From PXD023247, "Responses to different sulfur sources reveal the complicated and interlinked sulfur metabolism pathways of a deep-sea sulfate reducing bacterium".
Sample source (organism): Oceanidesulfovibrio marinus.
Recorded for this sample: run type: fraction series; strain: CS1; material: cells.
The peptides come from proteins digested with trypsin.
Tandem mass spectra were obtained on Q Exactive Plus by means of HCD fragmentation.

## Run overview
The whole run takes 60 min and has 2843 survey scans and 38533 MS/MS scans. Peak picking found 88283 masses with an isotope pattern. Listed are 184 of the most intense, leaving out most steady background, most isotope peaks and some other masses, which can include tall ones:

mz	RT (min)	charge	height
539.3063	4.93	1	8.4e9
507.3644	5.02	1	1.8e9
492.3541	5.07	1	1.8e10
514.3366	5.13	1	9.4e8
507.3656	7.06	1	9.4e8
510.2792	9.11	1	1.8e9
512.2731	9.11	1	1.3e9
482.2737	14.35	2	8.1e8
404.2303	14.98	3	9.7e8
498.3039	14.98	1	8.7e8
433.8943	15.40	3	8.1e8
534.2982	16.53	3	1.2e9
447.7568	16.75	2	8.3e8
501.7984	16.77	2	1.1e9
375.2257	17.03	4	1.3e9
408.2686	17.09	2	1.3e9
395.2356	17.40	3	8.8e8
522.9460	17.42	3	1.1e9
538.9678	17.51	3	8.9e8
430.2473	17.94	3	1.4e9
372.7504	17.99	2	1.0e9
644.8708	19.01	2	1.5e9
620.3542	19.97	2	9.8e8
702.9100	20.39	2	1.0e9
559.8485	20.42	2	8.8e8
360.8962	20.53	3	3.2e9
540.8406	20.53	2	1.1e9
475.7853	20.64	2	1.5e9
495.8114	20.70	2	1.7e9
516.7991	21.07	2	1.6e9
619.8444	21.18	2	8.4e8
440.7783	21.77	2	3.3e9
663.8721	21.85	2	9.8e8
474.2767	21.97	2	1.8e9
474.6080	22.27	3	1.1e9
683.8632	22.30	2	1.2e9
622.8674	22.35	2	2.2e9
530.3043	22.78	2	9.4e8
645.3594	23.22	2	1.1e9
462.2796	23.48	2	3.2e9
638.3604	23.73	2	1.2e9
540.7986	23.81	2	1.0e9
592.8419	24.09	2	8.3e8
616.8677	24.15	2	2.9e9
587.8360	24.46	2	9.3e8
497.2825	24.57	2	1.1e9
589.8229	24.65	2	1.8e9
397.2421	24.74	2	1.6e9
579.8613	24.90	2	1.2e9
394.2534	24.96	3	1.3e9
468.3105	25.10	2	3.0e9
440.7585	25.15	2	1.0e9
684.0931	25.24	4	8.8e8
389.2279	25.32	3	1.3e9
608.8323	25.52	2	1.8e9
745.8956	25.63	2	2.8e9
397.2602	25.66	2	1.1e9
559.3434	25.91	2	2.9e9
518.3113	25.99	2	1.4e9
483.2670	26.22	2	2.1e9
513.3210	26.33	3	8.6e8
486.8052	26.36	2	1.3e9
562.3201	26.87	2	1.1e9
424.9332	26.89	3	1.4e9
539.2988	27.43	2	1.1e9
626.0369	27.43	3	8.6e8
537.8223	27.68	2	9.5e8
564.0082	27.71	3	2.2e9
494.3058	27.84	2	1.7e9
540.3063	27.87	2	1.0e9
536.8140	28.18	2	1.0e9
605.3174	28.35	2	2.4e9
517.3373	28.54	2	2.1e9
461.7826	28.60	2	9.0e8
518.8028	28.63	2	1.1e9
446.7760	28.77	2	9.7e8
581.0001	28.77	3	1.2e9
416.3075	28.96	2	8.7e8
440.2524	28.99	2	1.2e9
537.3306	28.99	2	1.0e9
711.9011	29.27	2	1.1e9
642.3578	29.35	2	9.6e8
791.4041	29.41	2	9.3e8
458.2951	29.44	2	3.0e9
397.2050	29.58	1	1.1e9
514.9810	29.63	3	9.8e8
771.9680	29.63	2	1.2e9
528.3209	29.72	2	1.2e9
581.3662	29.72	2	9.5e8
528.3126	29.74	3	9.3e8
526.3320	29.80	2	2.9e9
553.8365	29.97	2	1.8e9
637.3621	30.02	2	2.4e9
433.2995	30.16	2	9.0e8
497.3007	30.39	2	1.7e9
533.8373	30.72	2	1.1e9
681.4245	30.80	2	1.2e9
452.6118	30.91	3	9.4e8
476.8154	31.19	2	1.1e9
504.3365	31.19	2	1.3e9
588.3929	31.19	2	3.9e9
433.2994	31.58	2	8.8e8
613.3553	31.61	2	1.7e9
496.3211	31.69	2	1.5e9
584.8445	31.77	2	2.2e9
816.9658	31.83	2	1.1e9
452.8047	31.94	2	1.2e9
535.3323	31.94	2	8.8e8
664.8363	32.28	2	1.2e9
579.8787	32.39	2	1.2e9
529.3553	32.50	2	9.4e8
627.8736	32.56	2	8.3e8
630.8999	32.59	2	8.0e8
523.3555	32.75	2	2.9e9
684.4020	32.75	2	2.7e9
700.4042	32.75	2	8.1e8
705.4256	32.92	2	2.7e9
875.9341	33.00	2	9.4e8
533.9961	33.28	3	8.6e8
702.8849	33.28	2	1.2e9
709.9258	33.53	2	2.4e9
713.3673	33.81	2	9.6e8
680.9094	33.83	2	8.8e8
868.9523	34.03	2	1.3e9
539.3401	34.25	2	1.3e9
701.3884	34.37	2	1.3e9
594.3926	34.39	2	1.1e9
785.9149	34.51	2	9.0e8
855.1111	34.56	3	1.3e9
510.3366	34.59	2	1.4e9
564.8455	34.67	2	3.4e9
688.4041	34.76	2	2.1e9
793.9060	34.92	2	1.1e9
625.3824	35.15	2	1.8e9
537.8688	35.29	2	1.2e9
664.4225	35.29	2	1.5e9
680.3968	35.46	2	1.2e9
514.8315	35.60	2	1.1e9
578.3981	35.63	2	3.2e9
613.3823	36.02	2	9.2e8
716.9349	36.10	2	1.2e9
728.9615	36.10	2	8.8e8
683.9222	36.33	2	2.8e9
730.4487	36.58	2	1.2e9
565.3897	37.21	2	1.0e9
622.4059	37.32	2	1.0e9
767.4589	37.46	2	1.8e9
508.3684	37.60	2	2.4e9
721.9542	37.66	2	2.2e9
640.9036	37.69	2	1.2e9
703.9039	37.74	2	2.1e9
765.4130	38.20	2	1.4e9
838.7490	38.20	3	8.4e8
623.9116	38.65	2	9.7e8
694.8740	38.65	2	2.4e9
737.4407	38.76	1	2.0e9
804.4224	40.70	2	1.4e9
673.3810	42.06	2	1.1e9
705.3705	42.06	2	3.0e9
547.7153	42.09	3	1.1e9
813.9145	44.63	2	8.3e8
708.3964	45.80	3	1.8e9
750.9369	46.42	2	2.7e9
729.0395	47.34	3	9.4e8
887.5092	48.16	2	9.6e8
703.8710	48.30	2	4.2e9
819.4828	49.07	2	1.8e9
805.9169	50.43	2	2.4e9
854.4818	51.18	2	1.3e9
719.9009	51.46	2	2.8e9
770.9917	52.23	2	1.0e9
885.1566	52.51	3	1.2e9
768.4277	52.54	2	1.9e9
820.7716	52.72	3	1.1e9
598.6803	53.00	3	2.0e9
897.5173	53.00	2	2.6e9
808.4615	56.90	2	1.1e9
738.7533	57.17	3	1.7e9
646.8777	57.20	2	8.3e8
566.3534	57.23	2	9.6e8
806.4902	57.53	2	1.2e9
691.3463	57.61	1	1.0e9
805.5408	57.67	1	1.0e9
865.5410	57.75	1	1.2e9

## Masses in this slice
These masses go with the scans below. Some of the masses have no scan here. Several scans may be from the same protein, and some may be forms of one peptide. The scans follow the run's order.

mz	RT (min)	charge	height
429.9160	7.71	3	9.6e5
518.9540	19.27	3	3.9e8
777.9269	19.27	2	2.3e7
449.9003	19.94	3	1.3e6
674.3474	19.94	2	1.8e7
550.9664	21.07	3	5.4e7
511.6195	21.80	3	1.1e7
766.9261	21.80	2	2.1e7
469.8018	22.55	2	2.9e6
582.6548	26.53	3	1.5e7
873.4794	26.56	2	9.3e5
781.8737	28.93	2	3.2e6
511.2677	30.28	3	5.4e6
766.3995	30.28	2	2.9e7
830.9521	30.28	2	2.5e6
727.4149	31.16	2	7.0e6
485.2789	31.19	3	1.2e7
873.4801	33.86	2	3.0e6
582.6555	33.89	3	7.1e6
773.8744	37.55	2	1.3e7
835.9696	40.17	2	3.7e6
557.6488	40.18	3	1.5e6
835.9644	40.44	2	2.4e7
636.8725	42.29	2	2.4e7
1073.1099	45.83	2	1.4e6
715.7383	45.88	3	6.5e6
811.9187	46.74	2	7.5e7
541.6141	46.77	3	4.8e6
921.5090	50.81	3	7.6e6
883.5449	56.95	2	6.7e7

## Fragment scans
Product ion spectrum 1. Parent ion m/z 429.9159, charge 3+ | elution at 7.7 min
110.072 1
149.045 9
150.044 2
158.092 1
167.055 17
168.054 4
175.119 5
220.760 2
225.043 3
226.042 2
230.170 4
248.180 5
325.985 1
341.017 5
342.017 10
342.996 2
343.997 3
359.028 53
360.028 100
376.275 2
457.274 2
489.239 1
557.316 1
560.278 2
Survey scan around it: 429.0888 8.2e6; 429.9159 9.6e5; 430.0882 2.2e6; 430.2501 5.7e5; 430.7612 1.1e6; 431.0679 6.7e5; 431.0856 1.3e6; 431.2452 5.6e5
Likeliest peptide: [+229.1629]-RQTLANAER (90%)
Protein: DNA mismatch repair protein MutS (mutS, A0ABX6NBZ0)
Identified fragments:
175.119  y1
230.170  cleaved tag
560.278  y5
457.274  b6 2+
557.316  b8 2+
158.092  y1-NH3
489.239  y4

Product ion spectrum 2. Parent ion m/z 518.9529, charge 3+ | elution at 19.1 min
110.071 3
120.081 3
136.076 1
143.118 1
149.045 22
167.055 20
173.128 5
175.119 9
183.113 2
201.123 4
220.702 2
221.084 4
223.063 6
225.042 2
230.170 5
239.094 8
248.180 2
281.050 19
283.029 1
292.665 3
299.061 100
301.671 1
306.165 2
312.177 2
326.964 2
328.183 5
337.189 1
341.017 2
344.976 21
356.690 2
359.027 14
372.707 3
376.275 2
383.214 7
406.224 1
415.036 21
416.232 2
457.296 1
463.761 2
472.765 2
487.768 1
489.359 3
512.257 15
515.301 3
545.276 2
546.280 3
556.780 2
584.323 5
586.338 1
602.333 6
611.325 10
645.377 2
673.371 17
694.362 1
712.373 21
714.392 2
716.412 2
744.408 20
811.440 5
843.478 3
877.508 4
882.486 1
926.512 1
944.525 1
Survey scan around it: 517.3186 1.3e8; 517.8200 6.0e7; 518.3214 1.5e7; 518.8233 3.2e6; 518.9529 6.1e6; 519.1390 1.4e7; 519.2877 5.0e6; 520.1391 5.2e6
Likeliest peptide: [+229.1629]-GEVSAAVTVEAHR (99%)
Protein: Large ribosomal subunit protein uL15 (rplO, A0A6P1ZGD1)
Identified fragments:
712.373  y6
744.408  b6
673.371  b5
512.257  y4
611.325  y5
175.119  y1
383.214  y3
602.333  b4
584.323  b4-H2O
230.170  cleaved tag
811.440  y7
110.071  imm H
843.478  b7
515.301  b3
416.232  b2
312.177  y2
306.165  y5 2+
356.690  y6 2+
716.412  a6
645.377  a5
926.512  b8-H2O
882.486  y8
694.362  y6-H2O
406.224  y7 2+
944.525  b8

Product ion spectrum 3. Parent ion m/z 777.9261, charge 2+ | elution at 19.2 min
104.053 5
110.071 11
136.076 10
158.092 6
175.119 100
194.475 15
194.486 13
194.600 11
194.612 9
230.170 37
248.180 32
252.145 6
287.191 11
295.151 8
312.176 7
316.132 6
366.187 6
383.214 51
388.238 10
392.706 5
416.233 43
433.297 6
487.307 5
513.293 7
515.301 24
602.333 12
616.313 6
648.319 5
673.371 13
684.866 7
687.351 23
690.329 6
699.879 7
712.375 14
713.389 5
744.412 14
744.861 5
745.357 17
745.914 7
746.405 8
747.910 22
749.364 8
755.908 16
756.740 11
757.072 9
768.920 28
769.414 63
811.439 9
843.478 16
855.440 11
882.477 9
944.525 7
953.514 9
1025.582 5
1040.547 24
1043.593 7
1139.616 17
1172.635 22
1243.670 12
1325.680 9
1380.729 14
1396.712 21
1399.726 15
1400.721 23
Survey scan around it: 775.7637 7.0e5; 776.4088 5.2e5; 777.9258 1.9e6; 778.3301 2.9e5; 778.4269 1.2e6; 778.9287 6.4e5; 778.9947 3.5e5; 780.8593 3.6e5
The same neutral mass as scan 2, in a different charge state and at about the same time. Shared peaks include that scan's b7, b8, y1, y2, y3, y6, y7 and y8.
Likeliest peptide: [+229.1629]-GEVSAAVTVEAHR (99%)
Protein: Large ribosomal subunit protein uL15 (rplO, A0A6P1ZGD1)
Identified fragments:
175.119  y1
769.414  precursor-NH3 2+
383.214  y3
416.233  b2
230.170  cleaved tag
768.920  precursor-H2O 2+
515.301  b3
1040.547  y10
1172.635  b10
1139.616  y11
843.478  b7
712.375  y6
744.412  b6
1380.729  b12
673.371  b5
1243.670  b11
602.333  b4
110.071  imm H
287.191  b1
388.238  a2
882.477  y8
953.514  y9
811.439  y7
295.151  y2-NH3
312.176  y2
1043.593  b9
944.525  b8
158.092  y1-NH3
366.187  y3-NH3
1025.582  b9-H2O
487.307  a3

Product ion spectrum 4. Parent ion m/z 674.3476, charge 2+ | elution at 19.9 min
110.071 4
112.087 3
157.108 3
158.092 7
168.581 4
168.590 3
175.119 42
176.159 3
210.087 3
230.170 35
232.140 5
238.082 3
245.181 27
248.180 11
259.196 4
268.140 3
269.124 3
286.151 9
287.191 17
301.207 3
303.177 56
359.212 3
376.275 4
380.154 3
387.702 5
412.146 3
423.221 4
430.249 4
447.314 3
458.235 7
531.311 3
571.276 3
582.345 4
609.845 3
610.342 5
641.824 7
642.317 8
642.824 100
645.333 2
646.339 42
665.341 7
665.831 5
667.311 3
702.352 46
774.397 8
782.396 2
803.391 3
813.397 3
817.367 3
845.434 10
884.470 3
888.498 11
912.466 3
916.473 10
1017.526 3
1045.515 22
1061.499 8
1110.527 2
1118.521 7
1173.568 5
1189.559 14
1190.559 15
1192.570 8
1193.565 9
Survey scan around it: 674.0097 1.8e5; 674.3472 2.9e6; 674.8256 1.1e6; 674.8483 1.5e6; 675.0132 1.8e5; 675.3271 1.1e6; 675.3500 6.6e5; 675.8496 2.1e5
Likeliest peptide: [+229.1629]-GPFDGAAAEQR (99%)
Protein: DNA mismatch repair protein MutS (mutS, A0ABX6NBZ0)
Identified fragments:
303.177  y2
702.352  y7
175.119  y1
646.339  b4
230.170  cleaved tag
1045.515  b9
287.191  b1
916.473  b8
845.434  b7
286.151  y2-NH3
774.397  b6
1061.499  y10
158.092  y1-NH3
665.341  precursor-H2O 2+
665.831  precursor-NH3 2+
1173.568  b10
259.196  a1
112.087  imm R-NH3
531.311  b3
157.108  y1-H2O
645.333  y6

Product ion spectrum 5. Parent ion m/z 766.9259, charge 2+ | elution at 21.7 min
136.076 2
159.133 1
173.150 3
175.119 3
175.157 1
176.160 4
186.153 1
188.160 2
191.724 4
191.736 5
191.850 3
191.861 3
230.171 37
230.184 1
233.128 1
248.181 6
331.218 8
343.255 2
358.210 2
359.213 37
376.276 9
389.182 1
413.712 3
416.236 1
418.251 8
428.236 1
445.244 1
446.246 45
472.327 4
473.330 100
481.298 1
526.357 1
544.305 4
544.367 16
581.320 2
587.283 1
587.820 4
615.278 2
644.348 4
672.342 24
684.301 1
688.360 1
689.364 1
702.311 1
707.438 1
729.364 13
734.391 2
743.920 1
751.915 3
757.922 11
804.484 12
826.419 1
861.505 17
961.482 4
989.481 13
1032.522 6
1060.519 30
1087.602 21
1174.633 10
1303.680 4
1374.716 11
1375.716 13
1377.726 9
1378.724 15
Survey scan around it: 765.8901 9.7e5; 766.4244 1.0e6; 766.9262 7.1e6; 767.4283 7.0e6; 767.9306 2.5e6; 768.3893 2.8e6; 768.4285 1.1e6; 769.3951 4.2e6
Likeliest peptide: [+229.1629]-ESPEGPYAPK[+229.1629] (99%)
Protein: N-acetylmuramoyl-L-alanine amidase (DQK91_03325, A0A6P1ZKT7)
Identified fragments:
473.330  y2
446.246  b2
230.171  cleaved tag
359.213  b1
1060.519  b8
672.342  b4
1087.602  y8
861.505  y6
544.367  y3
989.481  b7
729.364  b5
804.484  y5
757.922  precursor-H2O 2+
1174.633  y9
376.276  y1
331.218  a1
418.251  a2
1032.522  a8
961.482  a7
587.820  y9 2+
644.348  a4
544.305  y8 2+
136.076  imm Y
615.278  int(PEGPYA)
826.419  b6
428.236  b2-H2O
389.182  int(GPYA)
707.438  y4
526.357  y3-H2O

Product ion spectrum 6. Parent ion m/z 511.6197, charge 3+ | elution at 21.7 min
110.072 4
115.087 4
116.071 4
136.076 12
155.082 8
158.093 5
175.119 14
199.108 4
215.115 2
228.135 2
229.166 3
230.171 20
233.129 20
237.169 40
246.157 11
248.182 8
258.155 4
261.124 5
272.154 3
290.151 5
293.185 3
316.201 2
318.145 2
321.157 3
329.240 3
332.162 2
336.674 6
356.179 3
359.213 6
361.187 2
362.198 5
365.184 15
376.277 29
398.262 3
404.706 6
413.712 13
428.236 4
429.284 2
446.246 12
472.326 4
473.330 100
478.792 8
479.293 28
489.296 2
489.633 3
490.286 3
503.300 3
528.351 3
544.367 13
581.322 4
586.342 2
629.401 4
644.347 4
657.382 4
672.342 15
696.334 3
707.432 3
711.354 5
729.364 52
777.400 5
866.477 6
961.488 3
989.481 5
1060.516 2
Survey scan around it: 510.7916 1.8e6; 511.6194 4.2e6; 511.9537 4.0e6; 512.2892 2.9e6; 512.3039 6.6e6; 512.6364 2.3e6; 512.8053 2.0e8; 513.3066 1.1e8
The same neutral mass as scan 5, in a different charge state and at about the same time. Recurring here: that scan's b4, b5, b7, b8, y1, y2, y3 and y4.
Likeliest peptide: [+229.1629]-ESPEGPYAPK[+229.1629] (99%)
Protein: N-acetylmuramoyl-L-alanine amidase (DQK91_03325, A0A6P1ZKT7)
Identified fragments:
473.330  y2
729.364  b5
237.169  y2 2+
376.277  y1
230.171  cleaved tag
233.129  int(PY-CO)
672.342  b4
544.367  y3
446.246  b2
136.076  imm Y
155.082  int(GP)
359.213  b1
711.354  b5-H2O
989.481  b7
261.124  int(PY)
644.347  a4
428.236  b2-H2O
961.488  a7
707.432  y4
318.145  int(GPY)
332.162  int(PYA)
1060.516  b8

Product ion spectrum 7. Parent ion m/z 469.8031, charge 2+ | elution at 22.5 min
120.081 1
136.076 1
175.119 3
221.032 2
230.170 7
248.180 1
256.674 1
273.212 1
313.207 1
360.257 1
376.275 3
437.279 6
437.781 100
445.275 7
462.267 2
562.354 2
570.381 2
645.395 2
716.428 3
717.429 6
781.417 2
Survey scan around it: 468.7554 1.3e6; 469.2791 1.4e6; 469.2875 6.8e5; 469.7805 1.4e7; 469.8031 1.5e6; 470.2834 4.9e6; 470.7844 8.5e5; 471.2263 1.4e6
Likeliest peptide: [+229.1629]-LAGVPPR (60%)
Protein: DNA mismatch repair protein MutS (mutS, A0ABX6NBZ0), if the peptide is right
Identified fragments:
230.170  cleaved tag
175.119  y1
570.381  b4

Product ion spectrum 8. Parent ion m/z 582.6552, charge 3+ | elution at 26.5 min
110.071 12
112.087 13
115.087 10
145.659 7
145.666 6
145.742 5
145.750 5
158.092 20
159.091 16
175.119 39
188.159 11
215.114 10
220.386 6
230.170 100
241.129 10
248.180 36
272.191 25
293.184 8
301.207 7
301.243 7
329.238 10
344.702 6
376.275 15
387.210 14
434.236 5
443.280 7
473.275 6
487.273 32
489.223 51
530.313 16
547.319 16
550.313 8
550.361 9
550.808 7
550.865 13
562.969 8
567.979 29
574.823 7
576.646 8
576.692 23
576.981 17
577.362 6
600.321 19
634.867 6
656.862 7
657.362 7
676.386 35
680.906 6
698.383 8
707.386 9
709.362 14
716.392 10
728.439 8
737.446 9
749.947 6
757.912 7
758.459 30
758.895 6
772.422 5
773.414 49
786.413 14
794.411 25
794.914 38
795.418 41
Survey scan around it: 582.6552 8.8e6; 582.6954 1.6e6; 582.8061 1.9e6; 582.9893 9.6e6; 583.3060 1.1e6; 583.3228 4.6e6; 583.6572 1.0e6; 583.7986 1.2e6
Likeliest peptide: [+229.1629]-VNSWTRPELTTGR (99%)
Protein: DNA mismatch repair protein MutS (mutS, A0ABX6NBZ0)
Identified fragments:
230.170  cleaved tag
773.414  y7
175.119  y1
487.273  b6 2+
158.092  y1-NH3
600.321  b8 2+
576.981  precursor-NH3 3+
547.319  y5
530.313  b3
159.091  imm W
786.413  b12 2+
709.362  y12 2+
387.210  y7 2+
112.087  imm R-NH3
716.392  b4
329.238  b1
215.114  y2-NH3
707.386  b10 2+
576.646  precursor-H2O 3+
698.383  b4-H2O
443.280  b2
757.912  b11 2+
657.362  b9 2+ isotope
301.243  a1
656.862  b9 2+
434.236  y4

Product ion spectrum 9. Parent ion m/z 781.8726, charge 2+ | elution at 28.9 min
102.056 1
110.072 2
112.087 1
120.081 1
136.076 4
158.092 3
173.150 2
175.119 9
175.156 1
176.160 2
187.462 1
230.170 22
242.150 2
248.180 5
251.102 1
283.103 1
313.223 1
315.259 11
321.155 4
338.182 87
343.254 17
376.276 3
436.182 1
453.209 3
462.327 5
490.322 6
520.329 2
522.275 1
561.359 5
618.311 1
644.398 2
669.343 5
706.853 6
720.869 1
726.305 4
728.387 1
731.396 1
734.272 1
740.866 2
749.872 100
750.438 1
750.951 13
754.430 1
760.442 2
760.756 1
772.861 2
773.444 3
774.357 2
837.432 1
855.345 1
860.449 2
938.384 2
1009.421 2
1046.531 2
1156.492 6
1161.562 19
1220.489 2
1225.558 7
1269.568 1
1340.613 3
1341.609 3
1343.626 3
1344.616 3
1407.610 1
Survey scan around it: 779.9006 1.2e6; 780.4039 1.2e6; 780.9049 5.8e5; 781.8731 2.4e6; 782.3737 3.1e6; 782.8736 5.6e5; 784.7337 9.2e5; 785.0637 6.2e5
Likeliest peptide: [+229.1629]-IFAM[+15.9949]ESGEDYR (99%)
Protein: N-acetylmuramoyl-L-alanine amidase (DQK91_03325, A0A6P1ZKT7)
Identified fragments:
749.872  precursor-CH4SO 2+
338.182  y2
230.170  cleaved tag
1161.562  b9-CH4SO
343.254  b1
315.259  a1
175.119  y1
1225.558  b9
490.322  b2
1156.492  y10-CH4SO
561.359  b3
462.327  a2
321.155  y2-NH3
136.076  imm Y
726.305  y6
453.209  y3
158.092  y1-NH3
644.398  b4-CH4SO
1220.489  y10
1009.421  y9-CH4SO
772.861  precursor-H2O 2+
938.384  y8-CH4SO
1046.531  b8-CH4SO
855.345  y7
436.182  y3-NH3
112.087  imm R-NH3
120.081  imm F
102.056  imm E
837.432  b5

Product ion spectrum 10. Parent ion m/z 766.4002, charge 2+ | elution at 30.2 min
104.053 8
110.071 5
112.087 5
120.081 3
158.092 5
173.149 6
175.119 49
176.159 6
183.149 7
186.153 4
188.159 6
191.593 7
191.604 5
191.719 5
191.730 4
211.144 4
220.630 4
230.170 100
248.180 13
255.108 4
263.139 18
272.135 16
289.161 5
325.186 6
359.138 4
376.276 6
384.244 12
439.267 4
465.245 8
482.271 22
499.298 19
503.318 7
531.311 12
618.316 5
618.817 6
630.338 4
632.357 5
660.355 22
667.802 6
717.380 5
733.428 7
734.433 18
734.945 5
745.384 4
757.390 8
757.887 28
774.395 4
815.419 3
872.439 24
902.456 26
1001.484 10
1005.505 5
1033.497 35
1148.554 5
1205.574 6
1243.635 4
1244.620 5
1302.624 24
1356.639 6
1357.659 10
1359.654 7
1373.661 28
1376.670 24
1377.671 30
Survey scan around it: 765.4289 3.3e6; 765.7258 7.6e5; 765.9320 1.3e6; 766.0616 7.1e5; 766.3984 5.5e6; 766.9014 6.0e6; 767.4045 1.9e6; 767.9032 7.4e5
Likeliest peptide: [+229.1629]-PGFEGGQMPLNR (99%)
Protein: Large ribosomal subunit protein uL15 (rplO, A0A6P1ZGD1)
Identified fragments:
230.170  cleaved tag
175.119  y1
1033.497  b8
757.887  precursor-NH3 2+
902.456  b7
872.439  y8
660.355  b4
482.271  y4-NH3
499.298  y4
272.135  y2-NH3
384.244  b2
531.311  b3
1001.484  y9
104.053  imm M
757.390  precursor-H2O 2+
503.318  a3
183.149  int(PL-CO)
1205.574  y11
325.186  int(PLN)
289.161  y2
632.357  a4
112.087  imm R-NH3
158.092  y1-NH3
1005.505  a8
1148.554  y10
717.380  b5
630.338  y5
211.144  int(PL)
1243.635  b10
774.395  b6
120.081  imm F
815.419  y7

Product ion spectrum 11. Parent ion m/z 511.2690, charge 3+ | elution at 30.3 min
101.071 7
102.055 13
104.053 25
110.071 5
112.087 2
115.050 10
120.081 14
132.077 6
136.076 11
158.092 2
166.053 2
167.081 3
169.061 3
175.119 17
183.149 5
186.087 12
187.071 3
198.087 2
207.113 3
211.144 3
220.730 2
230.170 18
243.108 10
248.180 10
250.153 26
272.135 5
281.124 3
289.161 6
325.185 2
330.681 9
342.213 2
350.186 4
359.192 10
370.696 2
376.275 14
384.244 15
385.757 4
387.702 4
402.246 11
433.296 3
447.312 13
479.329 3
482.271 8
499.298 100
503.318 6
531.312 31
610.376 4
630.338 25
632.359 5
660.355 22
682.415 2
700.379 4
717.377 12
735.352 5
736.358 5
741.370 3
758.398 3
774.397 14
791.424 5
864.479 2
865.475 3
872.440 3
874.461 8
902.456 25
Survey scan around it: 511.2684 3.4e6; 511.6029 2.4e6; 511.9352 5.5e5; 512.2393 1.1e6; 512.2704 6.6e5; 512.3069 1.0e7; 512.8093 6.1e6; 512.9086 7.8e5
The same neutral mass as scan 10, in a different charge state and at about the same time. Shared peaks include scan 10's b5, b6, b7, y1, y2, y4, y5 and y8.
Likeliest peptide: [+229.1629]-PGFEGGQMPLNR (99%)
Protein: Large ribosomal subunit protein uL15 (rplO, A0A6P1ZGD1)
Identified fragments:
499.298  y4
531.312  b3
250.153  y4 2+
902.456  b7
630.338  y5
104.053  imm M
660.355  b4
230.170  cleaved tag
175.119  y1
384.244  b2
774.397  b6
120.081  imm F
102.055  imm E
717.377  b5
186.087  int(GQ)
402.246  y3
115.050  int(GG)
243.108  int(GGQ)
874.461  a7
482.271  y4-NH3
101.071  imm Q
503.318  a3
289.161  y2
632.359  a4
183.149  int(PL-CO)
272.135  y2-NH3
169.061  int(EG-H2O)
211.144  int(PL)
872.440  y8
741.370  y6-NH3
187.071  int(EG)
758.398  y6
158.092  y1-NH3
325.185  int(PLN)
112.087  imm R-NH3

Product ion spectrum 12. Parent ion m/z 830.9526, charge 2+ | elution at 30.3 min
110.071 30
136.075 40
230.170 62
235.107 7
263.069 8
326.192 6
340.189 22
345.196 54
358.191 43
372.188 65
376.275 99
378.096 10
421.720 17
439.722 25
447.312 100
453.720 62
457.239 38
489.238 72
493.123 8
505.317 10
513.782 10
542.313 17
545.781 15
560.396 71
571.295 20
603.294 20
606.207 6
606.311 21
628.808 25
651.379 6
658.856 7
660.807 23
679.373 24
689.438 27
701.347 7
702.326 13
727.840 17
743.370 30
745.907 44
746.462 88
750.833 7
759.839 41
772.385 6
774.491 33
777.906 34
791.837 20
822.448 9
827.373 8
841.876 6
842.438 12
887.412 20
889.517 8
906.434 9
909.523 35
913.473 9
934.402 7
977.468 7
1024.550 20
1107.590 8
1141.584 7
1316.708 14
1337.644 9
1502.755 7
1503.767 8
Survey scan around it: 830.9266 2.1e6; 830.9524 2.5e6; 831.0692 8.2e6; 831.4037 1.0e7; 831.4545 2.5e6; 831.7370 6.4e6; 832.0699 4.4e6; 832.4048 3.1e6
Likeliest peptide: [+229.1629]-DPGAMAN[+0.9840]GVIEK[+229.1629] (99%)
Protein: N-acetylmuramoyl-L-alanine amidase (DQK91_03325, A0A6P1ZKT7)
Identified fragments:
376.275  y1
230.170  cleaved tag
345.196  b1
774.491  y5
887.412  b7
1316.708  y11
505.317  y2
889.517  y6
658.856  y11 2+
701.347  b5
772.385  b6

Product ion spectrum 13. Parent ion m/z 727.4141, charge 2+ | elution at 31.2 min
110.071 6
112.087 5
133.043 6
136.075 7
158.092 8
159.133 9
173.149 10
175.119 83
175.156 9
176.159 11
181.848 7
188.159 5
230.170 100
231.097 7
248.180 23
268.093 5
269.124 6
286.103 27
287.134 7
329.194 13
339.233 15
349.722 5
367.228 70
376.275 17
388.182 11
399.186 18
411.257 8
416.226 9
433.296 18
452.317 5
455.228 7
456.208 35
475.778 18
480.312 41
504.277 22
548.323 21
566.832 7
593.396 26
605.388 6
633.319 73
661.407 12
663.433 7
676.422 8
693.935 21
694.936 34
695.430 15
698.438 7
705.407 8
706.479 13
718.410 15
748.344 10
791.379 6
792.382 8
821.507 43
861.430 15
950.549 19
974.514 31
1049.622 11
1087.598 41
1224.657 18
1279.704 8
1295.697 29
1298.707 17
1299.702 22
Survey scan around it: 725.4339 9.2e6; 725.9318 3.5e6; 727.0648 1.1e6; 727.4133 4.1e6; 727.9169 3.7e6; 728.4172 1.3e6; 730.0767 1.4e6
Likeliest peptide: [+229.1629]-HLLLDEVTER (99%)
Protein: DNA mismatch repair protein MutS (mutS, A0ABX6NBZ0)
Identified fragments:
230.170  cleaved tag
175.119  y1
633.319  y5
367.228  b1
821.507  b5
480.312  b2
1087.598  y9
974.514  y8
593.396  b3
504.277  y4
950.549  b6
475.778  b6 2+
339.233  a1
718.410  precursor-H2O 2+
861.430  y7
706.479  b4
388.182  y3-NH3
1049.622  b7
748.344  y6
1279.704  b9
411.257  b5 2+
158.092  y1-NH3
231.097  int(TE)
287.134  y2-NH3
566.832  b8-H2O 2+
110.071  imm H
112.087  imm R-NH3
452.317  a2

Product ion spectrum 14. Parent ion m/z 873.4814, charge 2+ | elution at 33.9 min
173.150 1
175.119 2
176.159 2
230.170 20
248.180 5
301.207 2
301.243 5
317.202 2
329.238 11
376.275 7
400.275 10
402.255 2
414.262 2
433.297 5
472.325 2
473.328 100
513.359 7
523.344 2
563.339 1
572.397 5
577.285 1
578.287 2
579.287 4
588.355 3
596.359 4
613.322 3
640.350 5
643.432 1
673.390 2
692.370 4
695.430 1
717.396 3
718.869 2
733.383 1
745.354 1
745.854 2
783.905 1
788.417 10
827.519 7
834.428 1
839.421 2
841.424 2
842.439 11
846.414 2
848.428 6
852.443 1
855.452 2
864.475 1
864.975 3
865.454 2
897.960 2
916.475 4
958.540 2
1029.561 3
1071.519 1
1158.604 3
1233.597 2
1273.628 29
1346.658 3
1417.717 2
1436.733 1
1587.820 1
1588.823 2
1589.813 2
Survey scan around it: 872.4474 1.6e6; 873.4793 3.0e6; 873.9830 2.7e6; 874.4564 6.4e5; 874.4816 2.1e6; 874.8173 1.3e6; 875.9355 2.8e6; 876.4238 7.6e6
Likeliest peptide: [+229.1629]-VAIC[+57.0215]DQIEDPK[+229.1629] (99%)
Protein: DNA mismatch repair protein MutS (mutS, A0ABX6NBZ0)
Identified fragments:
473.328  y2
1273.628  b9
230.170  cleaved tag
329.238  b1
400.275  b2
788.417  b5
376.275  y1
513.359  b3
301.243  a1
916.475  b6
588.355  y3
1158.604  b8
1029.561  b7
864.975  precursor-H2O 2+ isotope
717.396  y4
1417.717  y10
958.540  y6
673.390  b4
1233.597  y8
864.475  precursor-H2O 2+

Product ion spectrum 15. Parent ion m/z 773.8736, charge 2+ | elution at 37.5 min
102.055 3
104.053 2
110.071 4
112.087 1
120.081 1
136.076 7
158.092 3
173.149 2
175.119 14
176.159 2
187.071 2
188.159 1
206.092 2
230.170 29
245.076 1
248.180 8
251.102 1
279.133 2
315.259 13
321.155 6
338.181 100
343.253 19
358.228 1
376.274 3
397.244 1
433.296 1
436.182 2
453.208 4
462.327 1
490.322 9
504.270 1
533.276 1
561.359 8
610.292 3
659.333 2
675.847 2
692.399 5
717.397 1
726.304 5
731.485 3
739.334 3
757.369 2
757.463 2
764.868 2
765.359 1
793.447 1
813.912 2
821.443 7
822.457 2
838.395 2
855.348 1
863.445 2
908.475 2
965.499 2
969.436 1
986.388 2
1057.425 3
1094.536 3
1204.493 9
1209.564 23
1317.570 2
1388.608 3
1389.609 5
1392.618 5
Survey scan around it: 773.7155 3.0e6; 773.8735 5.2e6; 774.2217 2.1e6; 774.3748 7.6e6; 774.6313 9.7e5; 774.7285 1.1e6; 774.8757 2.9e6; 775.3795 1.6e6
Relative to scan 9, the neutral mass is about 16.00 Da lighter. The peaks in common include scan 9's b1, b2, b3, y1, y2, y3, y6 and y7. Moved by the same mass: that scan's b5 to 821.443, b9 to 1209.564, y10 to 1204.493.
Likeliest peptide: [+229.1629]-IFAMESGEDYR (99%)
Protein: N-acetylmuramoyl-L-alanine amidase (DQK91_03325, A0A6P1ZKT7)
Identified fragments:
338.181  y2
230.170  cleaved tag
1209.564  b9
343.253  b1
175.119  y1
315.259  a1
1204.493  y10
490.322  b2
561.359  b3
136.076  imm Y
821.443  b5
321.155  y2-NH3
726.304  y6
692.399  b4
453.208  y3
1057.425  y9
158.092  y1-NH3
1094.536  b8
102.055  imm E
986.388  y8
764.868  precursor-H2O 2+
908.475  b6
187.071  int(GE)
436.182  y3-NH3
104.053  imm M
965.499  b7
855.348  y7
462.327  a2
765.359  precursor-NH3 2+
112.087  imm R-NH3
245.076  int(ED)
793.447  a5
120.081  imm F

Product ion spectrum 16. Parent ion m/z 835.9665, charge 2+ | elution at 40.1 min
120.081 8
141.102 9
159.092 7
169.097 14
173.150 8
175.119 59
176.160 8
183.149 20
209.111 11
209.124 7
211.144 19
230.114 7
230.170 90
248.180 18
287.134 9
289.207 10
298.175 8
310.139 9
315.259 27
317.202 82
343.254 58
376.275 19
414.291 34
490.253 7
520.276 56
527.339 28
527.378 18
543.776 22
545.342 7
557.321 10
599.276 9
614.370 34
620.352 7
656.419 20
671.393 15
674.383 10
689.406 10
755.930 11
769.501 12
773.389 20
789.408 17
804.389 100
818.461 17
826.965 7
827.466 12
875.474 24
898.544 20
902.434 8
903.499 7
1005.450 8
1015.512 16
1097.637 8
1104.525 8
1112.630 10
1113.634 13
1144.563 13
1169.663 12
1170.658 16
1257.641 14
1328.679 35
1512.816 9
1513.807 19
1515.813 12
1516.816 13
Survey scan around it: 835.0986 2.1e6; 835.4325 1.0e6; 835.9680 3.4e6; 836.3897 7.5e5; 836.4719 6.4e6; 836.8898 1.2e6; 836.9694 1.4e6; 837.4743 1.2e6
Likeliest peptide: [+229.1629]-IALELEAQAQAER (99%)
Protein: Uncharacterized protein (E8L03_06655, A0ABX6NFT3)
Identified fragments:
230.170  cleaved tag
175.119  y1
343.254  b1
1328.679  y12
414.291  b2
315.259  a1
656.419  b4
898.544  b6
773.389  y7
527.378  b3
1015.512  y9
1257.641  y11
1144.563  y10
827.466  precursor-H2O 2+ isotope
769.501  b5
287.134  y2-NH3
902.434  y8
1097.637  b8
826.965  precursor-H2O 2+
Probably mixed in: [+229.1629]-VGNGM[+15.9949]EDGVTQGPLIDESAVIR (3+, m/z 834.76): y5 545.342, b4 557.321, y6 674.383, y7 789.408, b8 1005.450, b9 1104.525, y10 1112.630

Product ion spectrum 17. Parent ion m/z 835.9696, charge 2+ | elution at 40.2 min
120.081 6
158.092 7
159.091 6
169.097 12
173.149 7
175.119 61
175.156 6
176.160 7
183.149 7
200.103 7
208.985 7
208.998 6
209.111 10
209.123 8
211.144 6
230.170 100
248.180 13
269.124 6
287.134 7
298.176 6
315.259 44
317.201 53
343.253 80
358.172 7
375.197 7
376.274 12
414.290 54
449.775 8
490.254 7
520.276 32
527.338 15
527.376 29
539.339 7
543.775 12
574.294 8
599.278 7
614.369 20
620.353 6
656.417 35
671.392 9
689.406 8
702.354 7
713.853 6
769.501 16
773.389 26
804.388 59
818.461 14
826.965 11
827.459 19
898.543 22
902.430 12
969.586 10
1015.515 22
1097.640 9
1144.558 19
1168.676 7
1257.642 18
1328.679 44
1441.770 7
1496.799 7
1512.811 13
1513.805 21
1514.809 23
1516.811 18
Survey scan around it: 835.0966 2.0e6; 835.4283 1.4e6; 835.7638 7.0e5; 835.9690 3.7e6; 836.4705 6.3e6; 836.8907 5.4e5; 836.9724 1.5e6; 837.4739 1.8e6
The same precursor as scan 16 and at about the same time. The peaks in common include scan 16's b8, y1, y7, y8, y9, y10, y11 and y12.
Likeliest peptide: [+229.1629]-IALELEAQAQAER (99%)
Protein: Uncharacterized protein (E8L03_06655, A0ABX6NFT3)
Identified fragments:
230.170  cleaved tag
343.253  b1
175.119  y1
414.290  b2
1328.679  y12
315.259  a1
656.417  b4
527.376  b3
773.389  y7
898.543  b6
1015.515  y9
827.459  precursor-NH3 2+
1144.558  y10
1257.642  y11
769.501  b5
902.430  y8
826.965  precursor-H2O 2+
969.586  b7
1097.640  b8
574.294  y5
375.197  y3
702.354  y6
287.134  y2-NH3
200.103  int(AQ)
158.092  y1-NH3
1168.676  b9
358.172  y3-NH3

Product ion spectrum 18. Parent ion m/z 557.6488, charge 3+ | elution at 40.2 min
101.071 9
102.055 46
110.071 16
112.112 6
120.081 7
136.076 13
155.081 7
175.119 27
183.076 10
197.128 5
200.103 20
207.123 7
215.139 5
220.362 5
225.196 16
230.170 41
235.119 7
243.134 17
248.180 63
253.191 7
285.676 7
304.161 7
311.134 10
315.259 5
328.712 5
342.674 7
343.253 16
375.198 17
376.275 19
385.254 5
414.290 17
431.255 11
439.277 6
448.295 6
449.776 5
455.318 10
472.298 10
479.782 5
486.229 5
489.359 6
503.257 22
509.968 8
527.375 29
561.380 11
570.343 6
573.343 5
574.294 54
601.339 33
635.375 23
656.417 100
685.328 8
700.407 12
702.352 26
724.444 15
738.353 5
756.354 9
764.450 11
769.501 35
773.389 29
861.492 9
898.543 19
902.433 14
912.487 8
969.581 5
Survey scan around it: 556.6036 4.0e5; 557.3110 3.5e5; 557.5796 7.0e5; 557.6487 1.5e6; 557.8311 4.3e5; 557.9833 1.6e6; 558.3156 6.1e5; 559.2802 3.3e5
The same neutral mass as scan 17, in a different charge state and at about the same time. Shared peaks include that scan's b6, b7, y1, y3, y5, y6, y7 and y8.
Likeliest peptide: [+229.1629]-IALELEAQAQAER (99%)
Protein: Uncharacterized protein (E8L03_06655, A0ABX6NFT3)
Identified fragments:
656.417  b4
574.294  y5
102.055  imm E
230.170  cleaved tag
769.501  b5
773.389  y7
527.375  b3
175.119  y1
702.352  y6
503.257  y4
200.103  int(AQ)
898.543  b6
414.290  b2
375.198  y3
243.134  int(LE)
343.253  b1
902.433  y8
101.071  imm Q
685.328  y6-NH3
342.674  y6-H2O 2+
304.161  y2
486.229  y4-NH3
315.259  a1
969.581  b7
215.139  int(LE-CO)

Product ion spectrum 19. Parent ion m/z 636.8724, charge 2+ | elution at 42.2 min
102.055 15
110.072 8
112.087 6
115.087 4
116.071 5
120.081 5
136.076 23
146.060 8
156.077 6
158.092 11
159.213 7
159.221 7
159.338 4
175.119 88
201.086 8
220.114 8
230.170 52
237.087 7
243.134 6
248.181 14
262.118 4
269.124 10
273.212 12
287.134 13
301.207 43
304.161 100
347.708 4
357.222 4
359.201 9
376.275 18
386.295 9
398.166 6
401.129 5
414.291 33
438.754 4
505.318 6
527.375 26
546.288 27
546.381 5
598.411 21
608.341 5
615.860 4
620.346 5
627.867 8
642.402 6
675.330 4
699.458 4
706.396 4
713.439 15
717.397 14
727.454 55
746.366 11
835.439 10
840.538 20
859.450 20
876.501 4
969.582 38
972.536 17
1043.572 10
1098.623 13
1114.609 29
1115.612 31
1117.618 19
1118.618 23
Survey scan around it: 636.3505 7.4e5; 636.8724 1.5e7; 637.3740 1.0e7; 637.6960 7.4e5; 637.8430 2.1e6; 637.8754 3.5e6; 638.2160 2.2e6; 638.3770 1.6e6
Likeliest peptide: [+229.1629]-AILAELEER (99%)
Protein: DNA mismatch repair protein MutS (mutS, A0ABX6NBZ0)
Identified fragments:
304.161  y2
175.119  y1
727.454  b5
230.170  cleaved tag
301.207  b1
969.582  b7
414.291  b2
546.288  y4
527.375  b3
598.411  b4
840.538  b6
859.450  y7
972.536  y8
102.055  imm E
287.134  y2-NH3
1098.623  b8
273.212  a1
746.366  y6
158.092  y1-NH3
386.295  a2
627.867  precursor-H2O 2+
201.086  int(AE)
243.134  int(EL)
112.087  imm R-NH3
675.330  y5
699.458  a5

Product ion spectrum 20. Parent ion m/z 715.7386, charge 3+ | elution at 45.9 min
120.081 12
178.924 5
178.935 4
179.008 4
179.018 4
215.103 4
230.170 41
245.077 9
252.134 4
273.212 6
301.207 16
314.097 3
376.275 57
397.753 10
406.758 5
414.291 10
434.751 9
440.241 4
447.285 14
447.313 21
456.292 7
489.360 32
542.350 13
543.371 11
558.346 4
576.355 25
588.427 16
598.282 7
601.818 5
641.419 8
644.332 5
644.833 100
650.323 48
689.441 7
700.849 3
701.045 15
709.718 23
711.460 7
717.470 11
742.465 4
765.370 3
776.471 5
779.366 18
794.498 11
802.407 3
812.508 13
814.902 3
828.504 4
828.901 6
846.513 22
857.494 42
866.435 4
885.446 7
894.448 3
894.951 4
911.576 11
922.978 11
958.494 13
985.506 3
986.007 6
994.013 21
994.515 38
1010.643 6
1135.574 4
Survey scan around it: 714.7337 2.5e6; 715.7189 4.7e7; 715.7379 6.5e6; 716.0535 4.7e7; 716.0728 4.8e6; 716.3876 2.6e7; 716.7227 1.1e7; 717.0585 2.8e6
Likeliest peptide: [+229.1629]-VLTPATVVDEDSLEAK[+229.1629] (99%)
Protein: DNA mismatch repair protein MutS (mutS, A0ABX6NBZ0)
Identified fragments:
376.275  y1
230.170  cleaved tag
576.355  y3
447.313  y2
812.508  b6
543.371  b3
794.498  b6-H2O
911.576  b7
711.460  b5
689.441  y4
1010.643  b8
776.471  y5
1135.574  y8
558.346  y3-H2O

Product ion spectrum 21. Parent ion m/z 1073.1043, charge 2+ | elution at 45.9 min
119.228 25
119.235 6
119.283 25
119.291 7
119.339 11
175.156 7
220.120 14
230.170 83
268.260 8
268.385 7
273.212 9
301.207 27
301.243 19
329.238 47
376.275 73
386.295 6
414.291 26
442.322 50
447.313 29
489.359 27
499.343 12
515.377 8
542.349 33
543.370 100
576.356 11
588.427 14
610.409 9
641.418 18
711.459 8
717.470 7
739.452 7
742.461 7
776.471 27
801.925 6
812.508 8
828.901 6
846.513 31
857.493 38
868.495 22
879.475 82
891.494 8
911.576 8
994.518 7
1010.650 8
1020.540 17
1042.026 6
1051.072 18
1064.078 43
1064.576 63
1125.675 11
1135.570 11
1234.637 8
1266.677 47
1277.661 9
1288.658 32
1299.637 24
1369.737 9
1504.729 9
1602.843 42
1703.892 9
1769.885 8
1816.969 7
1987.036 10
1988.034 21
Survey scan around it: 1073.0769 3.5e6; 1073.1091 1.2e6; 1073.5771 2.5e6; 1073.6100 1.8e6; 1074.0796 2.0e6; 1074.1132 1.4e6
The same neutral mass as scan 20, in a different charge state and at about the same time. Shared peaks include that scan's b6, b7, b8, y1, y2, y3, y5 and y8.
Likeliest peptide: [+229.1629]-VLTPATVVDEDSLEAK[+229.1629] (99%)
Protein: DNA mismatch repair protein MutS (mutS, A0ABX6NBZ0)
Identified fragments:
543.370  b3
230.170  cleaved tag
376.275  y1
442.322  b2
329.238  b1
1602.843  y13
447.313  y2
776.471  y5
301.243  a1
1020.540  y7
1135.570  y8
1125.675  b9
576.356  y3
1703.892  y14
1369.737  b11
711.459  b5
1234.637  y9
515.377  a3
812.508  b6
1010.650  b8
911.576  b7
891.494  y6
1816.969  y15
801.925  y13 2+

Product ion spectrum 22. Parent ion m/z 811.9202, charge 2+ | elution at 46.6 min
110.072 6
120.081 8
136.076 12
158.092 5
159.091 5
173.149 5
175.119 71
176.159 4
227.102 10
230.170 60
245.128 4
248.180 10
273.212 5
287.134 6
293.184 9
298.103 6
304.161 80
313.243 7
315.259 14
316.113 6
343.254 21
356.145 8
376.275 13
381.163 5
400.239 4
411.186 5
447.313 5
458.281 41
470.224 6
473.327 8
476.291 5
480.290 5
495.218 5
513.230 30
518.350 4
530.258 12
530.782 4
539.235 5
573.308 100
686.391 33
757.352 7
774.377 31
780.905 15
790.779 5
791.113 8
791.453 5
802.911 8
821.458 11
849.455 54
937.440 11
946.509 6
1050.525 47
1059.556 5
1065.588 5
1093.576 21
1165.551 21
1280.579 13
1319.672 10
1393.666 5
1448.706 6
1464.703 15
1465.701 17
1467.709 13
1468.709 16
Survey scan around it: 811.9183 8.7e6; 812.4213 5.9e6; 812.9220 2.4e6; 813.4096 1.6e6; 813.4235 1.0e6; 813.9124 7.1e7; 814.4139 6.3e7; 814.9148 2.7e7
Likeliest peptide: [+229.1629]-LN[+0.9840]DLYPFPEER (99%)
Protein: Large ribosomal subunit protein uL15 (rplO, A0A6P1ZGD1)
Identified fragments:
573.308  b3
304.161  y2
175.119  y1
230.170  cleaved tag
849.455  b5
1050.525  y8
458.281  b2
686.391  b4
774.377  y6
513.230  y4-NH3
343.254  b1
1165.551  y9
1093.576  b7
315.259  a1
1280.579  y10
136.076  imm Y
530.258  y4
937.440  y7
821.458  a5
227.102  int(PE)
1319.672  b9
120.081  imm F
802.911  precursor-H2O 2+
356.145  int(PEE)
757.352  y6-NH3
946.509  b6
287.134  y2-NH3
1448.706  b10
1065.588  a7
158.092  y1-NH3
245.128  int(PF)

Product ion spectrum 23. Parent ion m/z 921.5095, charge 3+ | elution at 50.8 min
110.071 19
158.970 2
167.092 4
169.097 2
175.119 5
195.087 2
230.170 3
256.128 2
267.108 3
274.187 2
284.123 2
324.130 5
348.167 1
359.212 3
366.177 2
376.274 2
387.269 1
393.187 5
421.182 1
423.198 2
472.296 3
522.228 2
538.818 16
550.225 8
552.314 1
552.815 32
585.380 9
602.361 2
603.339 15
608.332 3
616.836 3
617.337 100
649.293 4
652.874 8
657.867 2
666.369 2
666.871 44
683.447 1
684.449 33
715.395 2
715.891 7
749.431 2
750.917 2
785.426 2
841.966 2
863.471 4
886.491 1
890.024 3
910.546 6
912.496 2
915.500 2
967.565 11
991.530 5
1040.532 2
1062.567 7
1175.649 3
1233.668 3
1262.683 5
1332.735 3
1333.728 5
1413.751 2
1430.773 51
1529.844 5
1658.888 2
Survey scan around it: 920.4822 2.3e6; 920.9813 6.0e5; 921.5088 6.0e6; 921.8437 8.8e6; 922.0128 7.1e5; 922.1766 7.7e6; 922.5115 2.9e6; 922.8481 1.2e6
Likeliest peptide: [+229.1629]-ELLVPEGHEVPASLAQNFSQIVR (99%)
Protein: DNA mismatch repair protein MutS (mutS, A0ABX6NBZ0)
Identified fragments:
617.337  b9 2+
1430.773  y13
666.871  b10 2+
684.449  b4
552.815  b8 2+
110.071  imm H
967.565  b7
585.380  b3
550.225  int(PEGHE)
715.891  y13 2+
1062.567  y9
910.546  b6
1529.844  y14
1262.683  y11
991.530  y8
324.130  int(EGH)
1333.728  y12
175.119  y1
649.293  int(PEGHEV)
167.092  int(GH-CO)
863.471  y7
359.212  b1
1175.649  y10
230.170  cleaved tag
1332.735  b10
267.108  int(HE)
472.296  b2
608.332  b9-H2O 2+
1233.668  b9
256.128  int(PAS)
423.198  int(GHEV)
284.123  int(PEG)
1413.751  y13-NH3
749.431  y6
195.087  int(GH)
602.361  y5
750.917  b12 2+
785.426  b13-H2O 2+
657.867  b10-H2O 2+
841.966  b14-H2O 2+
1658.888  y15
169.097  int(PA)
715.395  b11 2+
366.177  int(HEV)
915.500  precursor-H2O 3+
274.187  y2
421.182  int(PEGH)
348.167  int(HEV-H2O)
886.491  b15 2+
387.269  y3

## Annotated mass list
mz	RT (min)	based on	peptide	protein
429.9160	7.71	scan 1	[+229.1629]-RQTLANAER	mutS
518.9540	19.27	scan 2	[+229.1629]-GEVSAAVTVEAHR	rplO
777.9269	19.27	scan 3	[+229.1629]-GEVSAAVTVEAHR	rplO
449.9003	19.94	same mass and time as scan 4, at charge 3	[+229.1629]-GPFDGAAAEQR	mutS
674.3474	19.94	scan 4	[+229.1629]-GPFDGAAAEQR	mutS
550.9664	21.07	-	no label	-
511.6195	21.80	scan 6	[+229.1629]-ESPEGPYAPK[+229.1629]	N-acetylmuramoyl-L-alanine amidase (A0A6P1ZKT7)
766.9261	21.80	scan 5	[+229.1629]-ESPEGPYAPK[+229.1629]	N-acetylmuramoyl-L-alanine amidase (A0A6P1ZKT7)
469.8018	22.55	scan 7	[+229.1629]-LAGVPPR (uncertain)	mutS, if the peptide is right
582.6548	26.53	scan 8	[+229.1629]-VNSWTRPELTTGR	mutS
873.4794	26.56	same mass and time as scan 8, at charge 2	[+229.1629]-VNSWTRPELTTGR	mutS
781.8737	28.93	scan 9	[+229.1629]-IFAM[+15.9949]ESGEDYR	N-acetylmuramoyl-L-alanine amidase (A0A6P1ZKT7)
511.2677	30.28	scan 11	[+229.1629]-PGFEGGQMPLNR	rplO
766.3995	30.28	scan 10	[+229.1629]-PGFEGGQMPLNR	rplO
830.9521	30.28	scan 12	[+229.1629]-DPGAMAN[+0.9840]GVIEK[+229.1629]	N-acetylmuramoyl-L-alanine amidase (A0A6P1ZKT7)
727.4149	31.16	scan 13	[+229.1629]-HLLLDEVTER	mutS
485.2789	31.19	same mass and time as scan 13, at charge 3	[+229.1629]-HLLLDEVTER	mutS
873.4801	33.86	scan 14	[+229.1629]-VAIC[+57.0215]DQIEDPK[+229.1629]	mutS
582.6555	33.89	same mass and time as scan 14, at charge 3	[+229.1629]-VAIC[+57.0215]DQIEDPK[+229.1629]	mutS
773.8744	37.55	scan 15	[+229.1629]-IFAMESGEDYR	N-acetylmuramoyl-L-alanine amidase (A0A6P1ZKT7)
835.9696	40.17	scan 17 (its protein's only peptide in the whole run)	[+229.1629]-IALELEAQAQAER	Uncharacterized protein (A0ABX6NFT3) (rests on one peptide)
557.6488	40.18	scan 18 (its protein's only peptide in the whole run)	[+229.1629]-IALELEAQAQAER	Uncharacterized protein (A0ABX6NFT3) (rests on one peptide)
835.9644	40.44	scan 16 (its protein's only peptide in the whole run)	[+229.1629]-IALELEAQAQAER	Uncharacterized protein (A0ABX6NFT3) (rests on one peptide)
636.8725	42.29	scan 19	[+229.1629]-AILAELEER	mutS
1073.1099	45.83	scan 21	[+229.1629]-VLTPATVVDEDSLEAK[+229.1629]	mutS
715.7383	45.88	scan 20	[+229.1629]-VLTPATVVDEDSLEAK[+229.1629]	mutS
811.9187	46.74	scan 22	[+229.1629]-LN[+0.9840]DLYPFPEER	rplO
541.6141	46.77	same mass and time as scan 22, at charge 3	[+229.1629]-LN[+0.9840]DLYPFPEER	rplO
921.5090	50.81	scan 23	[+229.1629]-ELLVPEGHEVPASLAQNFSQIVR	mutS
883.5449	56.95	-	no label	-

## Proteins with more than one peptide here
- Scans 1, 4, 8, 13, 14, 19, 20, 21 and 23: 8 peptides of DNA mismatch repair protein MutS (mutS, A0ABX6NBZ0). These scans cover residues 86-96, 109-124, 175-197, 202-212, 266-275, 501-509, 573-585 and 803-811 of its 894 residues. Scan 7 may belong here too.
- Scans 2, 3, 10, 11 and 22: 3 peptides of Large ribosomal subunit protein uL15 (rplO, A0A6P1ZGD1). These scans cover residues 3-13, 48-59 and 115-127 of its 161 residues.
- Scans 5, 6, 9, 12 and 15: 3 peptides of N-acetylmuramoyl-L-alanine amidase (DQK91_03325, A0A6P1ZKT7). These scans cover residues 75-84, 313-323 and 438-449 of its 649 residues.